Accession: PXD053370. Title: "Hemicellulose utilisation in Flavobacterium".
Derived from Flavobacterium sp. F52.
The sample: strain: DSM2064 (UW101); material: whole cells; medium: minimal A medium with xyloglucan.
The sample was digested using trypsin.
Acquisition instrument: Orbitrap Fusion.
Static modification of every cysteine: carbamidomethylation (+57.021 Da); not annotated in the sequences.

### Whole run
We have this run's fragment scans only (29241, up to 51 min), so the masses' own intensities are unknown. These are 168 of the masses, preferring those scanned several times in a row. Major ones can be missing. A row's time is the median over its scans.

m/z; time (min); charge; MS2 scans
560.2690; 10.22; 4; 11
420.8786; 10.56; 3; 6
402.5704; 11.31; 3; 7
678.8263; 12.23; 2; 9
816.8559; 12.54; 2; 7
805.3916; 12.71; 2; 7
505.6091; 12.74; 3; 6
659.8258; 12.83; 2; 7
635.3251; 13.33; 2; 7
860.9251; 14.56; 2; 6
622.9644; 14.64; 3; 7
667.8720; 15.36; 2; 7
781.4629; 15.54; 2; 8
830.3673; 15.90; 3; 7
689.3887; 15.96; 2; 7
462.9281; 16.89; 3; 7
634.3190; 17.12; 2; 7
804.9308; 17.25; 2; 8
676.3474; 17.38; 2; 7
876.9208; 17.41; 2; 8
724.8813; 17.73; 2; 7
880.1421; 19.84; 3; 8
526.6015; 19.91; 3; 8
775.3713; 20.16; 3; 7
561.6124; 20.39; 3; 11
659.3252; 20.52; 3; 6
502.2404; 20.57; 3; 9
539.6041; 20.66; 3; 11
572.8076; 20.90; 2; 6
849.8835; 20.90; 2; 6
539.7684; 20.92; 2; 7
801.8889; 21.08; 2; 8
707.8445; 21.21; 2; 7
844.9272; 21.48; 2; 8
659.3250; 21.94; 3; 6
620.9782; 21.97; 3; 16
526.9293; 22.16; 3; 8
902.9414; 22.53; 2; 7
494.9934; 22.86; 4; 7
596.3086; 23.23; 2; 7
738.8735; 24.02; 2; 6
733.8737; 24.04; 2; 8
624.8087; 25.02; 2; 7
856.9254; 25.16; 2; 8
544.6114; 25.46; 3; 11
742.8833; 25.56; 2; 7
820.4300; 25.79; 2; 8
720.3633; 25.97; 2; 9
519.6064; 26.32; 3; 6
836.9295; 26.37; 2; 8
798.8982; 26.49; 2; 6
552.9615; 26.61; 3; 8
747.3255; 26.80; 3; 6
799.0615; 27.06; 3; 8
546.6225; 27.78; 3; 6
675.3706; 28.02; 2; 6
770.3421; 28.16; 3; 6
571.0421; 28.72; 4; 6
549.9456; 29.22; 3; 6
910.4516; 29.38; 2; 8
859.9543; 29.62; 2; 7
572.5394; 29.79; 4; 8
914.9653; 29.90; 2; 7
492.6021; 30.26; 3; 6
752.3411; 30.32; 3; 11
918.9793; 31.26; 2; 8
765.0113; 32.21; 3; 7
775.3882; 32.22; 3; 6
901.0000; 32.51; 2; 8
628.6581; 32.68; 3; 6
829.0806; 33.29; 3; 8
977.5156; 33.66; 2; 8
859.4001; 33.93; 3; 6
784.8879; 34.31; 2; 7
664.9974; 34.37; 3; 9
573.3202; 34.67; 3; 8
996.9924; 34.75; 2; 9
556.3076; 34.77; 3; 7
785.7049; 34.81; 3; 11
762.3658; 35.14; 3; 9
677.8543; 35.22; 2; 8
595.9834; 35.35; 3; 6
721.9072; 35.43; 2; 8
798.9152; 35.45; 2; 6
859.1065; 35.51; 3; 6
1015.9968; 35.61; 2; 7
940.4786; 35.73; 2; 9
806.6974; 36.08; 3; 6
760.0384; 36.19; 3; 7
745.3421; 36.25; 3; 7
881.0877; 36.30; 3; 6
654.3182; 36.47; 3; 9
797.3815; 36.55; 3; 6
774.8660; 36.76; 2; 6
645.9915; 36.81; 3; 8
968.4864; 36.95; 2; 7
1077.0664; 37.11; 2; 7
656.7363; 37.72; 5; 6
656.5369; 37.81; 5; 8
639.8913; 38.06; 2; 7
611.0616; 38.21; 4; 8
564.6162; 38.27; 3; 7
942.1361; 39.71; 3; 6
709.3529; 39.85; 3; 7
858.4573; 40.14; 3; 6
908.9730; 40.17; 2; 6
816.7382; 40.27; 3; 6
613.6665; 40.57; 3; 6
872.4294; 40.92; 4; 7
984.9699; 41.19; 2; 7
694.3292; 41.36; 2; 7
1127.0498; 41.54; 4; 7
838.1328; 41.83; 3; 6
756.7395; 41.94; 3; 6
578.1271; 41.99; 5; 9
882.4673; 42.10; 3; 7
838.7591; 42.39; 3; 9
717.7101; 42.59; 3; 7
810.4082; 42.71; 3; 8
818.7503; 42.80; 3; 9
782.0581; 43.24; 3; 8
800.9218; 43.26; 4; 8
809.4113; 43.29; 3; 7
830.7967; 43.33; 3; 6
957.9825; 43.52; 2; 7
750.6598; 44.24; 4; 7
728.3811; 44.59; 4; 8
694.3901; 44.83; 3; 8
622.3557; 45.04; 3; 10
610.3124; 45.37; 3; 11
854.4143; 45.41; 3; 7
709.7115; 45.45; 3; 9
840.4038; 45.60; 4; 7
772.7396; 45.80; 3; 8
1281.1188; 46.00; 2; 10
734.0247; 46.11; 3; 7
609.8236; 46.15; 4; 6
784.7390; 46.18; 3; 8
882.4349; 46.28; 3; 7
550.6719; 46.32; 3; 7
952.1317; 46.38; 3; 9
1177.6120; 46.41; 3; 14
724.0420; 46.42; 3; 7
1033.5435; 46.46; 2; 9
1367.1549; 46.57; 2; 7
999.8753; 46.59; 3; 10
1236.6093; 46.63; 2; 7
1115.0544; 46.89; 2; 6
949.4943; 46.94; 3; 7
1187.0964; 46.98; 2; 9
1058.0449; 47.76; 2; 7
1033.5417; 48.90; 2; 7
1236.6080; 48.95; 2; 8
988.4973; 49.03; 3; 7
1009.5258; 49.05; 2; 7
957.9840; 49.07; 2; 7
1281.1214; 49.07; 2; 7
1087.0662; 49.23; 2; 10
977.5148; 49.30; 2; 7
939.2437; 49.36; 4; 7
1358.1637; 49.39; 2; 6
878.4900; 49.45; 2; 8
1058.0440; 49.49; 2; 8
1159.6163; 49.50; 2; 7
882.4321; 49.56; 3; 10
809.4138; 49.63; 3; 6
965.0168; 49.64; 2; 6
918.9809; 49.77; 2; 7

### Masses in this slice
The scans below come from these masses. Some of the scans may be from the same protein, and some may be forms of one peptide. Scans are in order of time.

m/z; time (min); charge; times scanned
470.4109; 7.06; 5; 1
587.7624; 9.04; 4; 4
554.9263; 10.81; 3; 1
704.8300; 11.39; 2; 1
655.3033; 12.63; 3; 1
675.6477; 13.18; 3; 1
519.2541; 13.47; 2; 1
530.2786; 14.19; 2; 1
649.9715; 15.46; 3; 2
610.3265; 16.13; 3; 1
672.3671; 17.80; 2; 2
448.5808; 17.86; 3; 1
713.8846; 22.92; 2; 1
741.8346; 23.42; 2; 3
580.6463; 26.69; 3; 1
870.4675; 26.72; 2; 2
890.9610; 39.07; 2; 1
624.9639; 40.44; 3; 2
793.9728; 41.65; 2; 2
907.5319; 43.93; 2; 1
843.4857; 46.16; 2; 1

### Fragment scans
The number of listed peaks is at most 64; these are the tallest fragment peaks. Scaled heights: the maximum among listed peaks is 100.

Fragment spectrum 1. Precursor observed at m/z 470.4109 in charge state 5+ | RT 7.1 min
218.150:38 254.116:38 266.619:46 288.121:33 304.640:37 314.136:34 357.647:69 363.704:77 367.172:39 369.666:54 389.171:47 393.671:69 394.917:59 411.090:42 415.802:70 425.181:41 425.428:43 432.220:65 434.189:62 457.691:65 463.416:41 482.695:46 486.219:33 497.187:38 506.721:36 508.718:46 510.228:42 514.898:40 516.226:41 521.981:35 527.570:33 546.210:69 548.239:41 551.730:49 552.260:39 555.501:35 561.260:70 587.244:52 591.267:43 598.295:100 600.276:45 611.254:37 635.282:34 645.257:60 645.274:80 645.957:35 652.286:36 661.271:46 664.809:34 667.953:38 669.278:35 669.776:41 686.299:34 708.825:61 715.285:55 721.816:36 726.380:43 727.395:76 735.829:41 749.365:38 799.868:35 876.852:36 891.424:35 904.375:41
Call: EAGHHEAAEASHEEHKGGEHAK
Chance of being right: 0.90
Not ruled out: -
Ion assignments: 218.150: y2 | 266.619: b5++ | 357.647: b7-H2O++ | 363.704: y7++ | 432.220: y8++ | 457.691: b9-H2O++ | 552.260: y10-H2O++ | 561.260: y10++ | 598.295: y6 | 661.271: b6 | 664.809: y12-NH3++ | 669.776: b13-H2O++ | 708.825: y13++ | 726.380: y7 | 799.868: y15-H2O++ | 904.375: b17++

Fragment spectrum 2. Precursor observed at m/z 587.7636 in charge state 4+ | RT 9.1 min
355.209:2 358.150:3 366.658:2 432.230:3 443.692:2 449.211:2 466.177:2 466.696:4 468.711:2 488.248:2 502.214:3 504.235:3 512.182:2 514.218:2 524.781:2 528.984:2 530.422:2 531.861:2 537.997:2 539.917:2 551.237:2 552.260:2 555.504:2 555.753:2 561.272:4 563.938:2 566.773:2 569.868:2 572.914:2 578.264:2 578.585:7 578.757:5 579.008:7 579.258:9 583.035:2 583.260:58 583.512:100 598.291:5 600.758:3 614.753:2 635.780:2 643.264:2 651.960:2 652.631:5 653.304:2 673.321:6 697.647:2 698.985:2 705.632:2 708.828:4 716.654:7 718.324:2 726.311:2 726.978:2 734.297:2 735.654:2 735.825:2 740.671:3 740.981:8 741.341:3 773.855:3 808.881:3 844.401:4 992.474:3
The same neutral mass as scan 1, at another charge, but 2 min later. Shared peaks include that scan's y6, y8++, y10++ and y13++.
Call: EAGHHEAAEASHEEHKGGEHAK
Chance of being right: 0.99
Not ruled out: -
Ion assignments: 355.209: y3 | 366.658: b7++ | 432.230: y8++ | 449.211: y12+++ | 466.696: b9++ | 502.214: b10++ | 514.218: b5-H2O | 552.260: y10-H2O++ | 555.504: y21++++ | 555.753: y21++++ isotope | 561.272: y10++ | 583.260: prec-H2O++++ | 583.512: prec-NH3++++ | 598.291: y6 | 643.264: b6-H2O | 651.960: y18+++ | 673.321: y12++ | 697.647: y19+++ | 708.828: y13++ | 716.654: y20+++ | 734.297: b14-H2O++ | 808.881: y15++ | 844.401: y16++ | 992.474: y9

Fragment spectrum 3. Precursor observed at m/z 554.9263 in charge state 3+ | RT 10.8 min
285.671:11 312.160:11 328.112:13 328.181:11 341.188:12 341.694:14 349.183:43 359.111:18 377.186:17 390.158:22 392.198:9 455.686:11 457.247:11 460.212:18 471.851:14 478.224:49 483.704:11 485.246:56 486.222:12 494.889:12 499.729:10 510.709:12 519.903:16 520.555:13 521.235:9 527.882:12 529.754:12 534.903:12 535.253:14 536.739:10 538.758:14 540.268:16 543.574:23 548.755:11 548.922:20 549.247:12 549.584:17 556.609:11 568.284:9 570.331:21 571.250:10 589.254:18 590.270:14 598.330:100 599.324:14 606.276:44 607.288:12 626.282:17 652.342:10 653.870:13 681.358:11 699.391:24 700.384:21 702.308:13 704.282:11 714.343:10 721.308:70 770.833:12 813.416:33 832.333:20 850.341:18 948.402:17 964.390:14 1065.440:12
Call: AREQITNEDQESSR
Chance of being right: 0.99
Not ruled out: -
Ion assignments: 341.188: b6-H2O++ | 349.183: y3 | 457.247: a4 | 460.212: y4-H2O | 478.224: y4 | 485.246: b4 | 548.922: prec-H2O+++ | 549.247: prec-NH3+++ | 549.584: prec-NH3+++ isotope | 570.331: a5 | 589.254: y5-NH3 | 598.330: b5 | 606.276: y5 | 681.358: b6-H2O | 704.282: y6-NH3 | 721.308: y6 | 813.416: b7 | 832.333: y7-H2O | 850.341: y7 | 964.390: y8 | 1065.440: y9

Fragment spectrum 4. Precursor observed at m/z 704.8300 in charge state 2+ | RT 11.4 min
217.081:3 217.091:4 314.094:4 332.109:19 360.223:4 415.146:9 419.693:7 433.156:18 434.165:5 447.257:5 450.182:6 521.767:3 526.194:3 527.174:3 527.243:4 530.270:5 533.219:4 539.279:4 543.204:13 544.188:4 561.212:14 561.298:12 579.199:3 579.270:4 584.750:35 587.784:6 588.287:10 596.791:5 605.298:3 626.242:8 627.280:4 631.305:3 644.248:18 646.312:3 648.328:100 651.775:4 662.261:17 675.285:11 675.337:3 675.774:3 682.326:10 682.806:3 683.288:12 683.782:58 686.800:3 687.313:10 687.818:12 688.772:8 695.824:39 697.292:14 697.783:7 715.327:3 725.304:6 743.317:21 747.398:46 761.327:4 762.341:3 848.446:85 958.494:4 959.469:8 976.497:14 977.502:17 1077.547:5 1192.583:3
Call: TDDTQTVSNSAAAK
Chance of being right: 0.99
Not ruled out: -
Ion assignments: 217.081: b2 | 314.094: b3-H2O | 332.109: b3 | 360.223: y4 | 415.146: b4-H2O | 433.156: b4 | 447.257: y5 | 530.270: y11-H2O++ | 533.219: a5 | 539.279: y11++ | 543.204: b5-H2O | 544.188: b5-NH3 | 561.212: b5 | 561.298: y6 | 587.784: y12-H2O++ | 588.287: y12-NH3++ | 596.791: y12++ | 631.305: y7-NH3 | 644.248: b6-H2O | 648.328: y7 | 662.261: b6 | 695.824: prec-H2O++ | 743.317: b7-H2O | 747.398: y8 | 761.327: b7 | 848.446: y9 | 958.494: y10-H2O | 959.469: y10-NH3 | 976.497: y10 | 977.502: y10 isotope | 1077.547: y11 | 1192.583: y12

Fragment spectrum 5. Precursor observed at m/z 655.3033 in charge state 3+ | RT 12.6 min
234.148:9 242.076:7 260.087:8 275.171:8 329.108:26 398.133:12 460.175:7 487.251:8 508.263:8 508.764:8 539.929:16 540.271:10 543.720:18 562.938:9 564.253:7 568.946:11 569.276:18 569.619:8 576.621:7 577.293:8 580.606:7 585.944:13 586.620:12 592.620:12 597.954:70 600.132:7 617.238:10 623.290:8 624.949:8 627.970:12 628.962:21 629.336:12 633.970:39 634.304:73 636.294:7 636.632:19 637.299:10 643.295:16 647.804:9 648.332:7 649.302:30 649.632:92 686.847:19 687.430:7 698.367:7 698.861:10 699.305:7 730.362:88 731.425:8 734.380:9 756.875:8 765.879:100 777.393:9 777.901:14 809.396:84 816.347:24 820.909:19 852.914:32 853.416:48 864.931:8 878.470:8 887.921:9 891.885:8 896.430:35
Call: GDSSSASDNKHM(ox)VEVAVSK
Chance of being right: 0.99
Not ruled out: -
Ion assignments: 234.148: y2 | 242.076: b3-H2O | 260.087: b3 | 329.108: b4-H2O | 508.263: y9++ | 508.764: y9++ isotope | 543.720: b11++ | 568.946: y16+++ | 569.276: y16+++ isotope | 597.954: y17+++ | 617.238: b12++ | 629.336: y11++ | 633.970: prec-CH4SO+++ | 634.304: prec-CH4SO+++ isotope | 636.294: y18+++ | 649.302: prec-H2O+++ | 649.632: prec-NH3+++ | 686.847: y12++ | 698.367: y13-CH4SO++ | 730.362: y13++ | 731.425: y7 | 756.875: y14-H2O++ | 765.879: y14++ | 777.393: y15-CH4SO++ | 777.901: y15-CH4SO++ isotope | 809.396: y15++ | 816.347: b16++ | 820.909: y16-CH4SO++ | 852.914: y16++ | 853.416: y16++ isotope | 878.470: y8 | 887.921: y17-NH3++ | 896.430: y17++

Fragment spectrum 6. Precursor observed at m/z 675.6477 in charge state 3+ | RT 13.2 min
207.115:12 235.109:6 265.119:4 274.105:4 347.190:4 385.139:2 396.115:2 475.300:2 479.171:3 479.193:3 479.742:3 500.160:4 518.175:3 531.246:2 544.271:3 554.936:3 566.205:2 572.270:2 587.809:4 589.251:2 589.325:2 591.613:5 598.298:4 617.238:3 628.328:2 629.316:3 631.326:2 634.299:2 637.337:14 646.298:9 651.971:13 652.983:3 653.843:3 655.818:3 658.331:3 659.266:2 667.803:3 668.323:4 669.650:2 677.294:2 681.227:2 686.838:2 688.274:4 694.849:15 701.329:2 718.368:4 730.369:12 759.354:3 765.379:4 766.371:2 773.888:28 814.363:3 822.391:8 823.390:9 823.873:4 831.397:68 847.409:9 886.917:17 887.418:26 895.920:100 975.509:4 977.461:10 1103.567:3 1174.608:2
Call: AYEDSADVAQKEENKAEK
Chance of being right: 0.99
Not ruled out: -
From: ABC transporter related protein (NU08_0081, A0A444W4E2, Flavobacterium anhuiense)
Ion assignments: 207.115: a2 | 235.109: b2 | 347.190: y3 | 479.171: b4 | 479.742: y8-NH3++ | 566.205: b5 | 587.809: y10++ | 589.325: y5 | 628.328: y11-H2O++ | 637.337: y11++ | 651.971: y17+++ | 669.650: prec-H2O+++ | 694.849: y12++ | 718.368: y6 | 730.369: y13++ | 765.379: y14-NH3++ | 773.888: y14++ | 822.391: y15-H2O++ | 831.397: y15++ | 847.409: y7 | 886.917: y16-H2O++ | 887.418: y16-NH3++ | 895.920: y16++ | 975.509: y8 | 977.461: y17++ | 1103.567: y9 | 1174.608: y10

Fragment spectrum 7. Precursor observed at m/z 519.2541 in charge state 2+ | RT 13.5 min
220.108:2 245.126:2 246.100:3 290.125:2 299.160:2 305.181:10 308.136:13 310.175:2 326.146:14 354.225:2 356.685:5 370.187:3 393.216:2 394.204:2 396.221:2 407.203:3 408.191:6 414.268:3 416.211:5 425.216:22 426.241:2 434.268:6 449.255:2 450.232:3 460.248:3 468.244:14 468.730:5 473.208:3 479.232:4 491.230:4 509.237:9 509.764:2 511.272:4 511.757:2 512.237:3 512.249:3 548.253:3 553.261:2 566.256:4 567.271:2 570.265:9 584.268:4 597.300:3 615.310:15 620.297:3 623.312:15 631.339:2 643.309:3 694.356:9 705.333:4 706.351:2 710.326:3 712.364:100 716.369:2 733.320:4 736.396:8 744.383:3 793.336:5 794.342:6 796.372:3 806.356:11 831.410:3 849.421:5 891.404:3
Call: TSHPFYTGK
Chance of being right: 0.99
Not ruled out: -
From: 50S ribosomal protein L31 (rpmE2, A0A1G5JGV3, Flavobacterium anhuiense)
Ion assignments: 245.126: int(PF) | 305.181: y3 | 308.136: b3-H2O | 326.146: b3 | 356.685: y6++ | 408.191: int(PFY) | 416.211: y7-H2O++ | 425.216: y7++ | 450.232: y4-H2O | 468.244: y4 | 468.730: y8++ | 509.237: int(PFYT) | 566.256: int(PFYTG) | 570.265: b5 | 597.300: y5-H2O | 615.310: y5 | 694.356: y6-H2O | 705.333: a6 | 712.364: y6 | 733.320: b6 | 831.410: y7-H2O | 849.421: y7 | 891.404: b8

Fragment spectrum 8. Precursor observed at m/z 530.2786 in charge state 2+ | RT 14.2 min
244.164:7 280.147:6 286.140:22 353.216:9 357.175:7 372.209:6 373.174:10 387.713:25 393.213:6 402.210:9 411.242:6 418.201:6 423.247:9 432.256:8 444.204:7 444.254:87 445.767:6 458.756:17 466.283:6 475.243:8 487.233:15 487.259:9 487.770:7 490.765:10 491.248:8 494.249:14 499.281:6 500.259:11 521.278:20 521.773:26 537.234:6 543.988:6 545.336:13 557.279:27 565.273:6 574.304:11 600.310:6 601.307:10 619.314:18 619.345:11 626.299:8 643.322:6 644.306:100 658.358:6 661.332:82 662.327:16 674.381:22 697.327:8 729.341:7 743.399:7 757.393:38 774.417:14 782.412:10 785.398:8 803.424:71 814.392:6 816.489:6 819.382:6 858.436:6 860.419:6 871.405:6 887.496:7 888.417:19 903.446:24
Call: GDLLSGGERR
Chance of being right: 0.99
Not ruled out: -
From: ABC transporter-like protein (lptB_1, A0A1G5JCM5, Flavobacterium anhuiense)
Ion assignments: 286.140: b3 | 387.713: y7++ | 444.254: y8++ | 499.281: y4-H2O | 500.259: y4-NH3 | 521.278: prec-H2O++ | 521.773: prec-NH3++ | 557.279: y5-NH3 | 574.304: y5 | 643.322: y6-H2O | 644.306: y6-NH3 | 661.332: y6 | 729.341: b8 | 757.393: y7-NH3 | 774.417: y7 | 887.496: y8

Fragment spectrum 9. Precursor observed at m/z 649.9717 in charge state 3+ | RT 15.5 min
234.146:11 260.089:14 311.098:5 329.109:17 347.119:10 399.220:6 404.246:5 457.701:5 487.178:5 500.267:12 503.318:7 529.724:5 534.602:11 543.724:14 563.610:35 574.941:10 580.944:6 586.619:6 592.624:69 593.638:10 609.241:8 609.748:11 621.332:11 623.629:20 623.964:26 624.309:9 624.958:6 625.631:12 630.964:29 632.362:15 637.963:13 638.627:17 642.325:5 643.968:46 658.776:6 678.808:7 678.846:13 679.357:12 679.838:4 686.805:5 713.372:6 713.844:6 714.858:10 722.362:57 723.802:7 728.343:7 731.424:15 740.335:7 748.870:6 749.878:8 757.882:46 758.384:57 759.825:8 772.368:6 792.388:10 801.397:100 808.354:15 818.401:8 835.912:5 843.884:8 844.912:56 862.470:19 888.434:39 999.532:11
Relative to scan 5, the neutral mass is about 15.99 Da lighter. The peaks in common include scan 5's b3, b11++, y2 and y7. Moved by the same mass, divided by the ion's charge: that scan's b12++ to 609.241, b16++ to 808.354, y8 to 862.470, y9++ to 500.267, y11++ to 621.332.
Call: GDSSSASDNKHMVEVAVSK
Chance of being right: 0.99
Not ruled out: -
Ion assignments: 234.146: y2 | 260.089: b3 | 329.109: b4-H2O | 347.119: b4 | 399.220: int(VEVA) | 404.246: y4 | 487.178: b6-H2O | 500.267: y9++ | 503.318: y5 | 543.724: b11++ | 563.610: y16+++ | 592.624: y17+++ | 609.241: b12++ | 609.748: b12++ isotope | 621.332: y11++ | 630.964: y18+++ | 632.362: y6 | 643.968: prec-H2O+++ | 658.776: b13++ | 678.846: y12++ | 713.372: y13-H2O++ | 713.844: y13-NH3++ | 722.362: y13++ | 731.424: y7 | 748.870: y14-H2O++ | 757.882: y14++ | 758.384: y14++ isotope | 792.388: y15-H2O++ | 801.397: y15++ | 808.354: b16++ | 835.912: y16-H2O++ | 844.912: y16++ | 862.470: y8 | 888.434: y17++ | 999.532: y9

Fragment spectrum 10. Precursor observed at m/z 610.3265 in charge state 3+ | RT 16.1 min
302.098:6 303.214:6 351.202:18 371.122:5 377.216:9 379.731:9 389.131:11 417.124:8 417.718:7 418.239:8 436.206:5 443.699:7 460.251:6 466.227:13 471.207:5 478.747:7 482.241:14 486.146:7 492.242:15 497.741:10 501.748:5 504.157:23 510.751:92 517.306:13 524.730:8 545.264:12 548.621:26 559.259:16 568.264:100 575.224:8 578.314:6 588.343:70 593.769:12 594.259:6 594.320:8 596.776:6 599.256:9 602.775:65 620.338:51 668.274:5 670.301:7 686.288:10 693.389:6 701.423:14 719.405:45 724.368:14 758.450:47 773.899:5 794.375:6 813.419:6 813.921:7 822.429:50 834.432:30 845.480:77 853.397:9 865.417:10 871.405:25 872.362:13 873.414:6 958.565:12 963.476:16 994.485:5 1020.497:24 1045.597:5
Call: GKPVCNQSISGIAVDRK
Chance of being right: 0.99
Not ruled out: -
Ion assignments: 303.214: y2 | 379.731: y7++ | 418.239: y3 | 436.206: b8++ | 517.306: y4 | 548.621: y15+++ | 588.343: y5 | 599.256: int(PVCNQ) | 686.288: int(PVCNQS) | 701.423: y6 | 724.368: y13++ | 758.450: y7 | 773.899: y14++ | 813.419: y15-H2O++ | 813.921: y15-NH3++ | 822.429: y15++ | 845.480: y8 | 853.397: b8-H2O | 871.405: b8 | 958.565: y9 | 1045.597: y10

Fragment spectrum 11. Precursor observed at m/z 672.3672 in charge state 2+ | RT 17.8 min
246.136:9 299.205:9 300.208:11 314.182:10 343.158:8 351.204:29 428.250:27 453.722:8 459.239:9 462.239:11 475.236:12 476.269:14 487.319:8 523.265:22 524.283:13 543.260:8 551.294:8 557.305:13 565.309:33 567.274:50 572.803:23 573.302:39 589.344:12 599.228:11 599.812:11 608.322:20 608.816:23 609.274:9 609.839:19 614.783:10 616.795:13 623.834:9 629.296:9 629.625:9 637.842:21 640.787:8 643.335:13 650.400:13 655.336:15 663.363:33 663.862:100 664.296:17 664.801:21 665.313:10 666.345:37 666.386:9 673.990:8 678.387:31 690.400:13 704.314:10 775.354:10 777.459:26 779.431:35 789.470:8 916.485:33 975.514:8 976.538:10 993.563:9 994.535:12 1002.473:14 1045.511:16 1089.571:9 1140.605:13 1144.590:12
Call: KAVEHIVSEFGK
Chance of being right: 0.99
Not ruled out: -
Ion assignments: 299.205: b3 | 351.204: y3 | 428.250: b4 | 462.239: y4-H2O | 523.265: y9++ | 565.309: b5 | 567.274: y5 | 572.803: y10++ | 599.812: y11-NH3++ | 608.322: y11++ | 650.400: a6 | 663.363: prec-H2O++ | 663.862: prec-NH3++ | 666.345: y6 | 678.387: b6 | 777.459: b7 | 779.431: y7 | 916.485: y8 | 975.514: b9-H2O | 1045.511: y9 | 1140.605: b10 | 1144.590: y10

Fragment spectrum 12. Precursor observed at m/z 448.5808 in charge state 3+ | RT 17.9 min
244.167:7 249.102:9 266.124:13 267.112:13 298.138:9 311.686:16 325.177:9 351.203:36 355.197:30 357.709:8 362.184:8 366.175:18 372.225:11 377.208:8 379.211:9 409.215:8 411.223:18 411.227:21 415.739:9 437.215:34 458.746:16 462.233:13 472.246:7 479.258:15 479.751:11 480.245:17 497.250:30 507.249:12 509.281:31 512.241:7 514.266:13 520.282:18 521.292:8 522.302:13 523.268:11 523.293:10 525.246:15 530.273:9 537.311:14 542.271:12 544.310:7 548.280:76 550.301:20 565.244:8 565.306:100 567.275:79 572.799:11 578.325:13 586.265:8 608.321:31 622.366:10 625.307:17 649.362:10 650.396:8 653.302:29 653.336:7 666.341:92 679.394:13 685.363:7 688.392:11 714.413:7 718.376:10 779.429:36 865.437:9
The same neutral mass as scan 11, in a different charge state and at about the same time. The peaks in common include scan 11's b5, y3, y5, y6, y7, y9++, y10++ and y11++.
Call: KAVEHIVSEFGK
Chance of being right: 0.99
Not ruled out: -
Ion assignments: 351.203: y3 | 366.175: int(VEH) | 411.223: b4-NH3 | 437.215: int(AVEH) | 458.746: y8++ | 462.233: y4-H2O | 479.258: int(VEHI) | 480.245: y4 | 514.266: y9-H2O++ | 523.268: y9++ | 537.311: a5 | 548.280: b5-NH3 | 565.306: b5 | 567.275: y5 | 572.799: y10++ | 608.321: y11++ | 666.341: y6 | 779.429: y7

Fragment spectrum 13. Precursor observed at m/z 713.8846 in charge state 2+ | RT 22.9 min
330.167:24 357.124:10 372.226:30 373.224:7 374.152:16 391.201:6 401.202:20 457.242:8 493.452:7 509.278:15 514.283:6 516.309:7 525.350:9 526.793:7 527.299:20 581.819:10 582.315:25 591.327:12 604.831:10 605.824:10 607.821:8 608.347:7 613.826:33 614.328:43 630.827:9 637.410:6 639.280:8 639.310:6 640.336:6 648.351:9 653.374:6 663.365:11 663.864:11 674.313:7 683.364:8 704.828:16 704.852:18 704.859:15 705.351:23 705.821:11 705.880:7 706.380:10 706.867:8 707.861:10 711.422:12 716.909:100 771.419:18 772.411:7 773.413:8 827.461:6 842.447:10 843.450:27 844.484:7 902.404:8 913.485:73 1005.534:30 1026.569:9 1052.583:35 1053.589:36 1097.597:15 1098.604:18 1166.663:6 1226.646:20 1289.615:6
Call: TVEAISDWHIKK
Chance of being right: 0.99
Not ruled out: -
Ion assignments: 330.167: b3 | 401.202: b4 | 457.242: y7++ | 514.283: b5 | 525.350: y4 | 604.831: y10-H2O++ | 613.826: y10++ | 614.328: y10++ isotope | 663.365: y11++ | 663.864: y11++ isotope | 711.422: y5 | 902.404: b8 | 913.485: y7 | 1026.569: y8 | 1097.597: y9 | 1098.604: y9 isotope | 1226.646: y10
Likely interfering peptide: MNQPLAYVHPGAK/2 at m/z 713.37, with 509.278: y5 | 608.347: y6 | 842.447: y8 | 1052.583: y10

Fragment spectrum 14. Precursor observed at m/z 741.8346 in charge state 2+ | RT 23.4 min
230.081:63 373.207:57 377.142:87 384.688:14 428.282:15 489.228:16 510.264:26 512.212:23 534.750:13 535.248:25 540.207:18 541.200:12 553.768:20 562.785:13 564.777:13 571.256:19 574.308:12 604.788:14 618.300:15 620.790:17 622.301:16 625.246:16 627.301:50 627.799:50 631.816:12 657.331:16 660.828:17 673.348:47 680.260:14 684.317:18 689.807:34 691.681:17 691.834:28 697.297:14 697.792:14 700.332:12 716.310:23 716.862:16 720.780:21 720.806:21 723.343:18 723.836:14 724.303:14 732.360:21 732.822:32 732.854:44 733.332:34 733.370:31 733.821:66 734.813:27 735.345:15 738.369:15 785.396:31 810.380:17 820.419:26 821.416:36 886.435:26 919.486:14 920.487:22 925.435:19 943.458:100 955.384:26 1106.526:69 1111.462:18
Call: DNFYGTQFHPEK
Chance of being right: 0.99
Not ruled out: -
From: Imidazole glycerol phosphate synthase subunit HisH (hisH, A0AAC9GJV2, Flavobacterium anhuiense)
Ion assignments: 230.081: b2 | 373.207: y3 | 377.142: b3 | 384.688: y6-NH3++ | 510.264: y4 | 512.212: a4 | 540.207: b4 | 553.768: y9++ | 618.300: y10-H2O++ | 627.301: y10++ | 627.799: y10++ isotope | 657.331: y5 | 680.260: b6-H2O | 684.317: y11++ | 732.822: prec-H2O++ | 733.332: prec-NH3++ | 785.396: y6 | 886.435: y7 | 925.435: y8-H2O | 943.458: y8 | 955.384: b8-H2O | 1106.526: y9

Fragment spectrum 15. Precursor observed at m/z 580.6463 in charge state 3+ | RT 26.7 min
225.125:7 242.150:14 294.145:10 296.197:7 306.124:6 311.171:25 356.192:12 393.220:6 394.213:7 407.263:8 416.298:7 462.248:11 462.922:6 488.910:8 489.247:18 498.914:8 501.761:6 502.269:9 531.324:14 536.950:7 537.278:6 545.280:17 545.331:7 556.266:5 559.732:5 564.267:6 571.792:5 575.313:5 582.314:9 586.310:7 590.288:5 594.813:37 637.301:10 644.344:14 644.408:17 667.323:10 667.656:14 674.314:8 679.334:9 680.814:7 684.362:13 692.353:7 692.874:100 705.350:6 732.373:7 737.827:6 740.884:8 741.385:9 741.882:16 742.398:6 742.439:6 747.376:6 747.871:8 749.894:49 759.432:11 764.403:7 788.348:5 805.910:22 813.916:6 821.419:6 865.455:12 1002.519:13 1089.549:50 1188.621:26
Call: IQNPVVSNEDLDKIR
Chance of being right: 0.99
Not ruled out: -
Ion assignments: 225.125: b2-NH3 | 242.150: b2 | 296.197: int(PVV) | 311.171: int(NPV) | 356.192: b3 | 416.298: y3 | 462.248: y12+++ | 501.761: y8++ | 531.324: y4 | 545.280: y9++ | 594.813: y10++ | 644.344: y11++ | 644.408: y5 | 684.362: y12-NH3++ | 692.874: y12++ | 740.884: y13-H2O++ | 741.385: y13-NH3++ | 749.894: y13++ | 759.432: y6 | 813.916: y14++ | 1002.519: y8 | 1089.549: y9 | 1188.621: y10

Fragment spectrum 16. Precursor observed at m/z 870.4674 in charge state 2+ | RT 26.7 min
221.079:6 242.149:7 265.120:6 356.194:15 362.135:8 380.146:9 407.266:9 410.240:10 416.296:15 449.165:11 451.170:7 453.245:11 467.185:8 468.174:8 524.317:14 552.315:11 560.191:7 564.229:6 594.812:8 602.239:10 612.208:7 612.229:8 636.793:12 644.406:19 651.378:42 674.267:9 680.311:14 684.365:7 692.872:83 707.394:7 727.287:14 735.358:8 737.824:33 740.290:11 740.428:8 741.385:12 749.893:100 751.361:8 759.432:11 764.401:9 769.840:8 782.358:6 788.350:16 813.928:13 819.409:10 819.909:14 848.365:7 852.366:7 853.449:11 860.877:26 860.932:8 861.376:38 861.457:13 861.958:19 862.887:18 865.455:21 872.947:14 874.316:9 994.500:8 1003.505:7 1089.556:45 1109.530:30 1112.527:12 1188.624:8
Same neutral mass as scan 15, at another charge and at about the same time. The peaks in common include that scan's y5, y6, y9, y10, y10++, y12++, y13++ and y14++.
Call: IQNPVVSNEDLDKIR
Chance of being right: 0.99
Not ruled out: -
Ion assignments: 242.149: b2 | 356.194: b3 | 410.240: int(NPVV) | 416.296: y3 | 453.245: b4 | 524.317: a5 | 552.315: b5 | 594.812: y10++ | 644.406: y5 | 651.378: b6 | 684.365: y12-NH3++ | 692.872: y12++ | 741.385: y13-NH3++ | 749.893: y13++ | 759.432: y6 | 813.928: y14++ | 861.457: prec-H2O++ | 861.958: prec-NH3++ | 1089.556: y9 | 1188.624: y10

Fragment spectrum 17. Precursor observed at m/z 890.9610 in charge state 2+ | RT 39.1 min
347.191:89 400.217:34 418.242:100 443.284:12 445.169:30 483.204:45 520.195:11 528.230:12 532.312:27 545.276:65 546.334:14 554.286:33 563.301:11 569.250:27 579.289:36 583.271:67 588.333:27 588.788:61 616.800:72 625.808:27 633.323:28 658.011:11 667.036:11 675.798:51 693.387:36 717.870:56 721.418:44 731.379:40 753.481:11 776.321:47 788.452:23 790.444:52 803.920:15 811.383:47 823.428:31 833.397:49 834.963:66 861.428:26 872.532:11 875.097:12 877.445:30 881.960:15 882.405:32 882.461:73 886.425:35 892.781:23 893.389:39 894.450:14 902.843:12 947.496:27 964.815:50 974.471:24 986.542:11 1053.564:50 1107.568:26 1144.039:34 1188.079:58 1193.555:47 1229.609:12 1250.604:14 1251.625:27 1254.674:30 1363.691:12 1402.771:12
Call: RIAFQDFDLSGIAAEK
Chance of being right: 0.90
Not ruled out: -
Ion assignments: 347.191: y3 | 400.217: y4-H2O | 588.333: y6 | 588.788: b10-NH3++ | 616.800: b11-H2O++ | 625.808: b11++ | 717.870: b13++ | 731.379: b6 | 788.452: y8 | 861.428: b7-NH3 | 881.960: prec-H2O++ | 1250.604: b11 | 1363.691: b12

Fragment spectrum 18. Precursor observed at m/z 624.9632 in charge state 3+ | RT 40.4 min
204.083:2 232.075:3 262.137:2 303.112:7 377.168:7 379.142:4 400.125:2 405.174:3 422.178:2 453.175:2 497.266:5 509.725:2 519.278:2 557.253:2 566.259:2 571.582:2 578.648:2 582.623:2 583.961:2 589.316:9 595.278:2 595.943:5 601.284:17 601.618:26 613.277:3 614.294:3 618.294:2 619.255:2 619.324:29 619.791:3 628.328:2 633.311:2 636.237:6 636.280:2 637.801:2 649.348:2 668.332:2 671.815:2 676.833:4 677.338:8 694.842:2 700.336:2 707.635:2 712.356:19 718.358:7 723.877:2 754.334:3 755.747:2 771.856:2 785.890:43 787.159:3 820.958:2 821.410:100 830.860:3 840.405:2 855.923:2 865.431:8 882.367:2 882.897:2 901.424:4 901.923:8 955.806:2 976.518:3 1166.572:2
Call: ACAFADPFKFEVLDDK
Chance of being right: 0.99
Not ruled out: -
Ion assignments: 204.083: a2 | 232.075: b2 | 262.137: y2 | 303.112: b3 | 377.168: y3 | 379.142: int(CAF) | 405.174: int(AFAD) | 497.266: y8++ | 589.316: y5 | 601.284: y15+++ | 601.618: y15+++ isotope | 619.324: y10++ | 636.237: b6 | 668.332: y11-NH3++ | 676.833: y11++ | 712.356: y12++ | 718.358: y6 | 785.890: y13++ | 821.410: y14++ | 865.431: y7 | 901.424: y15++

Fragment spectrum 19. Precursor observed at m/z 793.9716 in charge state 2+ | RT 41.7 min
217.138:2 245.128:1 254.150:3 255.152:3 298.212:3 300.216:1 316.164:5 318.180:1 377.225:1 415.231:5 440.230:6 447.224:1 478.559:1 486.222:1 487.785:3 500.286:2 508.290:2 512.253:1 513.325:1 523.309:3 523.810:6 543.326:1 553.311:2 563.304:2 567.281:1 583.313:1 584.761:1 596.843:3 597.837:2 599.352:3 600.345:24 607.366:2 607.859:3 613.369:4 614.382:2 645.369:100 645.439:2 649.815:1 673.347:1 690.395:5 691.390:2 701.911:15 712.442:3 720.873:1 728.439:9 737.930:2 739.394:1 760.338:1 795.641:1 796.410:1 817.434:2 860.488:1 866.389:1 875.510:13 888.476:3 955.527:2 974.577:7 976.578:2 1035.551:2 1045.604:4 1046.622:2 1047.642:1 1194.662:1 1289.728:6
Call: LAIPFAVFKPTGLGR
Chance of being right: 0.99
Not ruled out: -
From: Proline dehydrogenase (NU08_2282, A0A444VYX1, Flavobacterium anhuiense)
Ion assignments: 245.128: int(PF) | 298.212: b3 | 316.164: int(PFA) | 318.180: int(FAV) | 415.231: int(PFAV) | 487.785: y9++ | 523.309: y10++ | 583.313: y6-NH3 | 596.843: y11++ | 600.345: y6 | 613.369: b6 | 645.369: y12++ | 690.395: int(PFAVFK) | 701.911: y13++ | 712.442: b7 | 728.439: y7 | 875.510: y8 | 974.577: y9 | 1045.604: y10 | 1289.728: y12

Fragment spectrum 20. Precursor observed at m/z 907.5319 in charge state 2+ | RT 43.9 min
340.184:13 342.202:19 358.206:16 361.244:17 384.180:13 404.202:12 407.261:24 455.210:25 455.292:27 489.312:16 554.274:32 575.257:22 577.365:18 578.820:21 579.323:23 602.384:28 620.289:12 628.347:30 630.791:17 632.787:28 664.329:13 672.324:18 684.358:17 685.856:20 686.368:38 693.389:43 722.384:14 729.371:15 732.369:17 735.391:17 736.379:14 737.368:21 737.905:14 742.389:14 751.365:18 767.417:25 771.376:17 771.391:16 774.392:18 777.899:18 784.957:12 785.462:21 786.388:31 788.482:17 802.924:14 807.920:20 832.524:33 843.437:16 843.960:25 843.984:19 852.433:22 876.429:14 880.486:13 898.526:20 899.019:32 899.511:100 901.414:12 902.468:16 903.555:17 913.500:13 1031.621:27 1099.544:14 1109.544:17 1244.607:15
Call: KLSIEDNILSVLQLTK
Chance of being right: 0.90
Not ruled out: -
From: ABC transporter-like protein (lptB_1, A0A1G5JCM5, Flavobacterium anhuiense)
Ion assignments: 361.244: y3 | 489.312: y4 | 602.384: y5 | 686.368: b6 | 788.482: y7 | 898.526: prec-H2O++ | 899.019: prec-NH3++ | 913.500: b8

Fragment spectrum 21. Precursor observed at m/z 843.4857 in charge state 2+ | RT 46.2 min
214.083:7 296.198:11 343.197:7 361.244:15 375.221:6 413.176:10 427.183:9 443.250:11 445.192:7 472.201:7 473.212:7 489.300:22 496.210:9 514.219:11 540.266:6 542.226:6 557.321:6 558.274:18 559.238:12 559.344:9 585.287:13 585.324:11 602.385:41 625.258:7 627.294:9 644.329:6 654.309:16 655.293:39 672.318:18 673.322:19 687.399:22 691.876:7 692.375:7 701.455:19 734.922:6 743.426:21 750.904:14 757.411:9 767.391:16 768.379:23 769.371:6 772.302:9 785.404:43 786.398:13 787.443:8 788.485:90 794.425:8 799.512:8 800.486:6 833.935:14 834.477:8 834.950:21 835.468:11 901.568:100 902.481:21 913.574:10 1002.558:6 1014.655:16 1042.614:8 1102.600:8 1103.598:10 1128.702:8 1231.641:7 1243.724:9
Compared with scan 20, the neutral mass is about 128.09 Da lighter. Recurring here: scan 20's y3, y5 and y7. Shifted by that mass: that scan's b6 to 558.274 (b5 here), b8 to 785.404 (b7 here).
Call: LSIEDNILSVLQLTK
Chance of being right: 0.99
Not ruled out: -
From: ABC transporter-like protein (lptB_1, A0A1G5JCM5, Flavobacterium anhuiense)
Ion assignments: 296.198: b3-H2O | 361.244: y3 | 443.250: b4 | 445.192: int(SIED) | 472.201: int(IEDN) | 489.300: y4 | 540.266: b5-H2O | 558.274: b5 | 602.385: y5 | 654.309: b6-H2O | 655.293: b6-NH3 | 672.318: b6 | 701.455: y6 | 734.922: y13-NH3++ | 743.426: y13++ | 757.411: a7 | 767.391: b7-H2O | 768.379: b7-NH3 | 785.404: b7 | 788.485: y7 | 834.477: prec-H2O++ | 901.568: y8 | 1014.655: y9 | 1128.702: y10 | 1243.724: y11
Likely interfering peptide: VSVGLETVEDVIADLK/2 at m/z 843.96, with 343.197: b4 | 375.221: y3 | 559.344: y5 | 585.324: b6 | 902.481: y8 | 1102.600: y10 | 1231.641: y11

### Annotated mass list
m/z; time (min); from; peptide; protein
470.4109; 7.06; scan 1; EAGHHEAAEASHEEHKGGEHAK; -
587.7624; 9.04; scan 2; EAGHHEAAEASHEEHKGGEHAK; -
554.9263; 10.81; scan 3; AREQITNEDQESSR; -
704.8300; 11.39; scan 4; TDDTQTVSNSAAAK; -
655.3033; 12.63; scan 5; GDSSSASDNKHM(ox)VEVAVSK; -
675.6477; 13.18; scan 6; AYEDSADVAQKEENKAEK; ABC transporter related protein (A0A444W4E2)
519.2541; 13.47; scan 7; TSHPFYTGK; rpmE2
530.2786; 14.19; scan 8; GDLLSGGERR; ABC transporter-like protein (A0A1G5JCM5)
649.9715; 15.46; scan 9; GDSSSASDNKHMVEVAVSK; -
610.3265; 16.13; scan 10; GKPVCNQSISGIAVDRK; -
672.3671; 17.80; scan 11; KAVEHIVSEFGK; -
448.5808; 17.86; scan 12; KAVEHIVSEFGK; -
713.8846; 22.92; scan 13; TVEAISDWHIKK; -
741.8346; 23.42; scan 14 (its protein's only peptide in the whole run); DNFYGTQFHPEK; hisH (rests on one peptide)
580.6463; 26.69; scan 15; IQNPVVSNEDLDKIR; -
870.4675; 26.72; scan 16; IQNPVVSNEDLDKIR; -
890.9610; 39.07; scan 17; RIAFQDFDLSGIAAEK; -
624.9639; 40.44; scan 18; ACAFADPFKFEVLDDK; -
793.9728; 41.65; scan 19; LAIPFAVFKPTGLGR; Proline dehydrogenase (A0A444VYX1)
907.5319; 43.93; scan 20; KLSIEDNILSVLQLTK; ABC transporter-like protein (A0A1G5JCM5)
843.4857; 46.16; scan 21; LSIEDNILSVLQLTK; ABC transporter-like protein (A0A1G5JCM5)

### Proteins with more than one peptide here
- Scans 8, 20 and 21: 3 peptides of ABC transporter-like protein (lptB_1, A0A1G5JCM5, Flavobacterium anhuiense). These scans cover residues 91-106 and 133-142 of its 246 residues.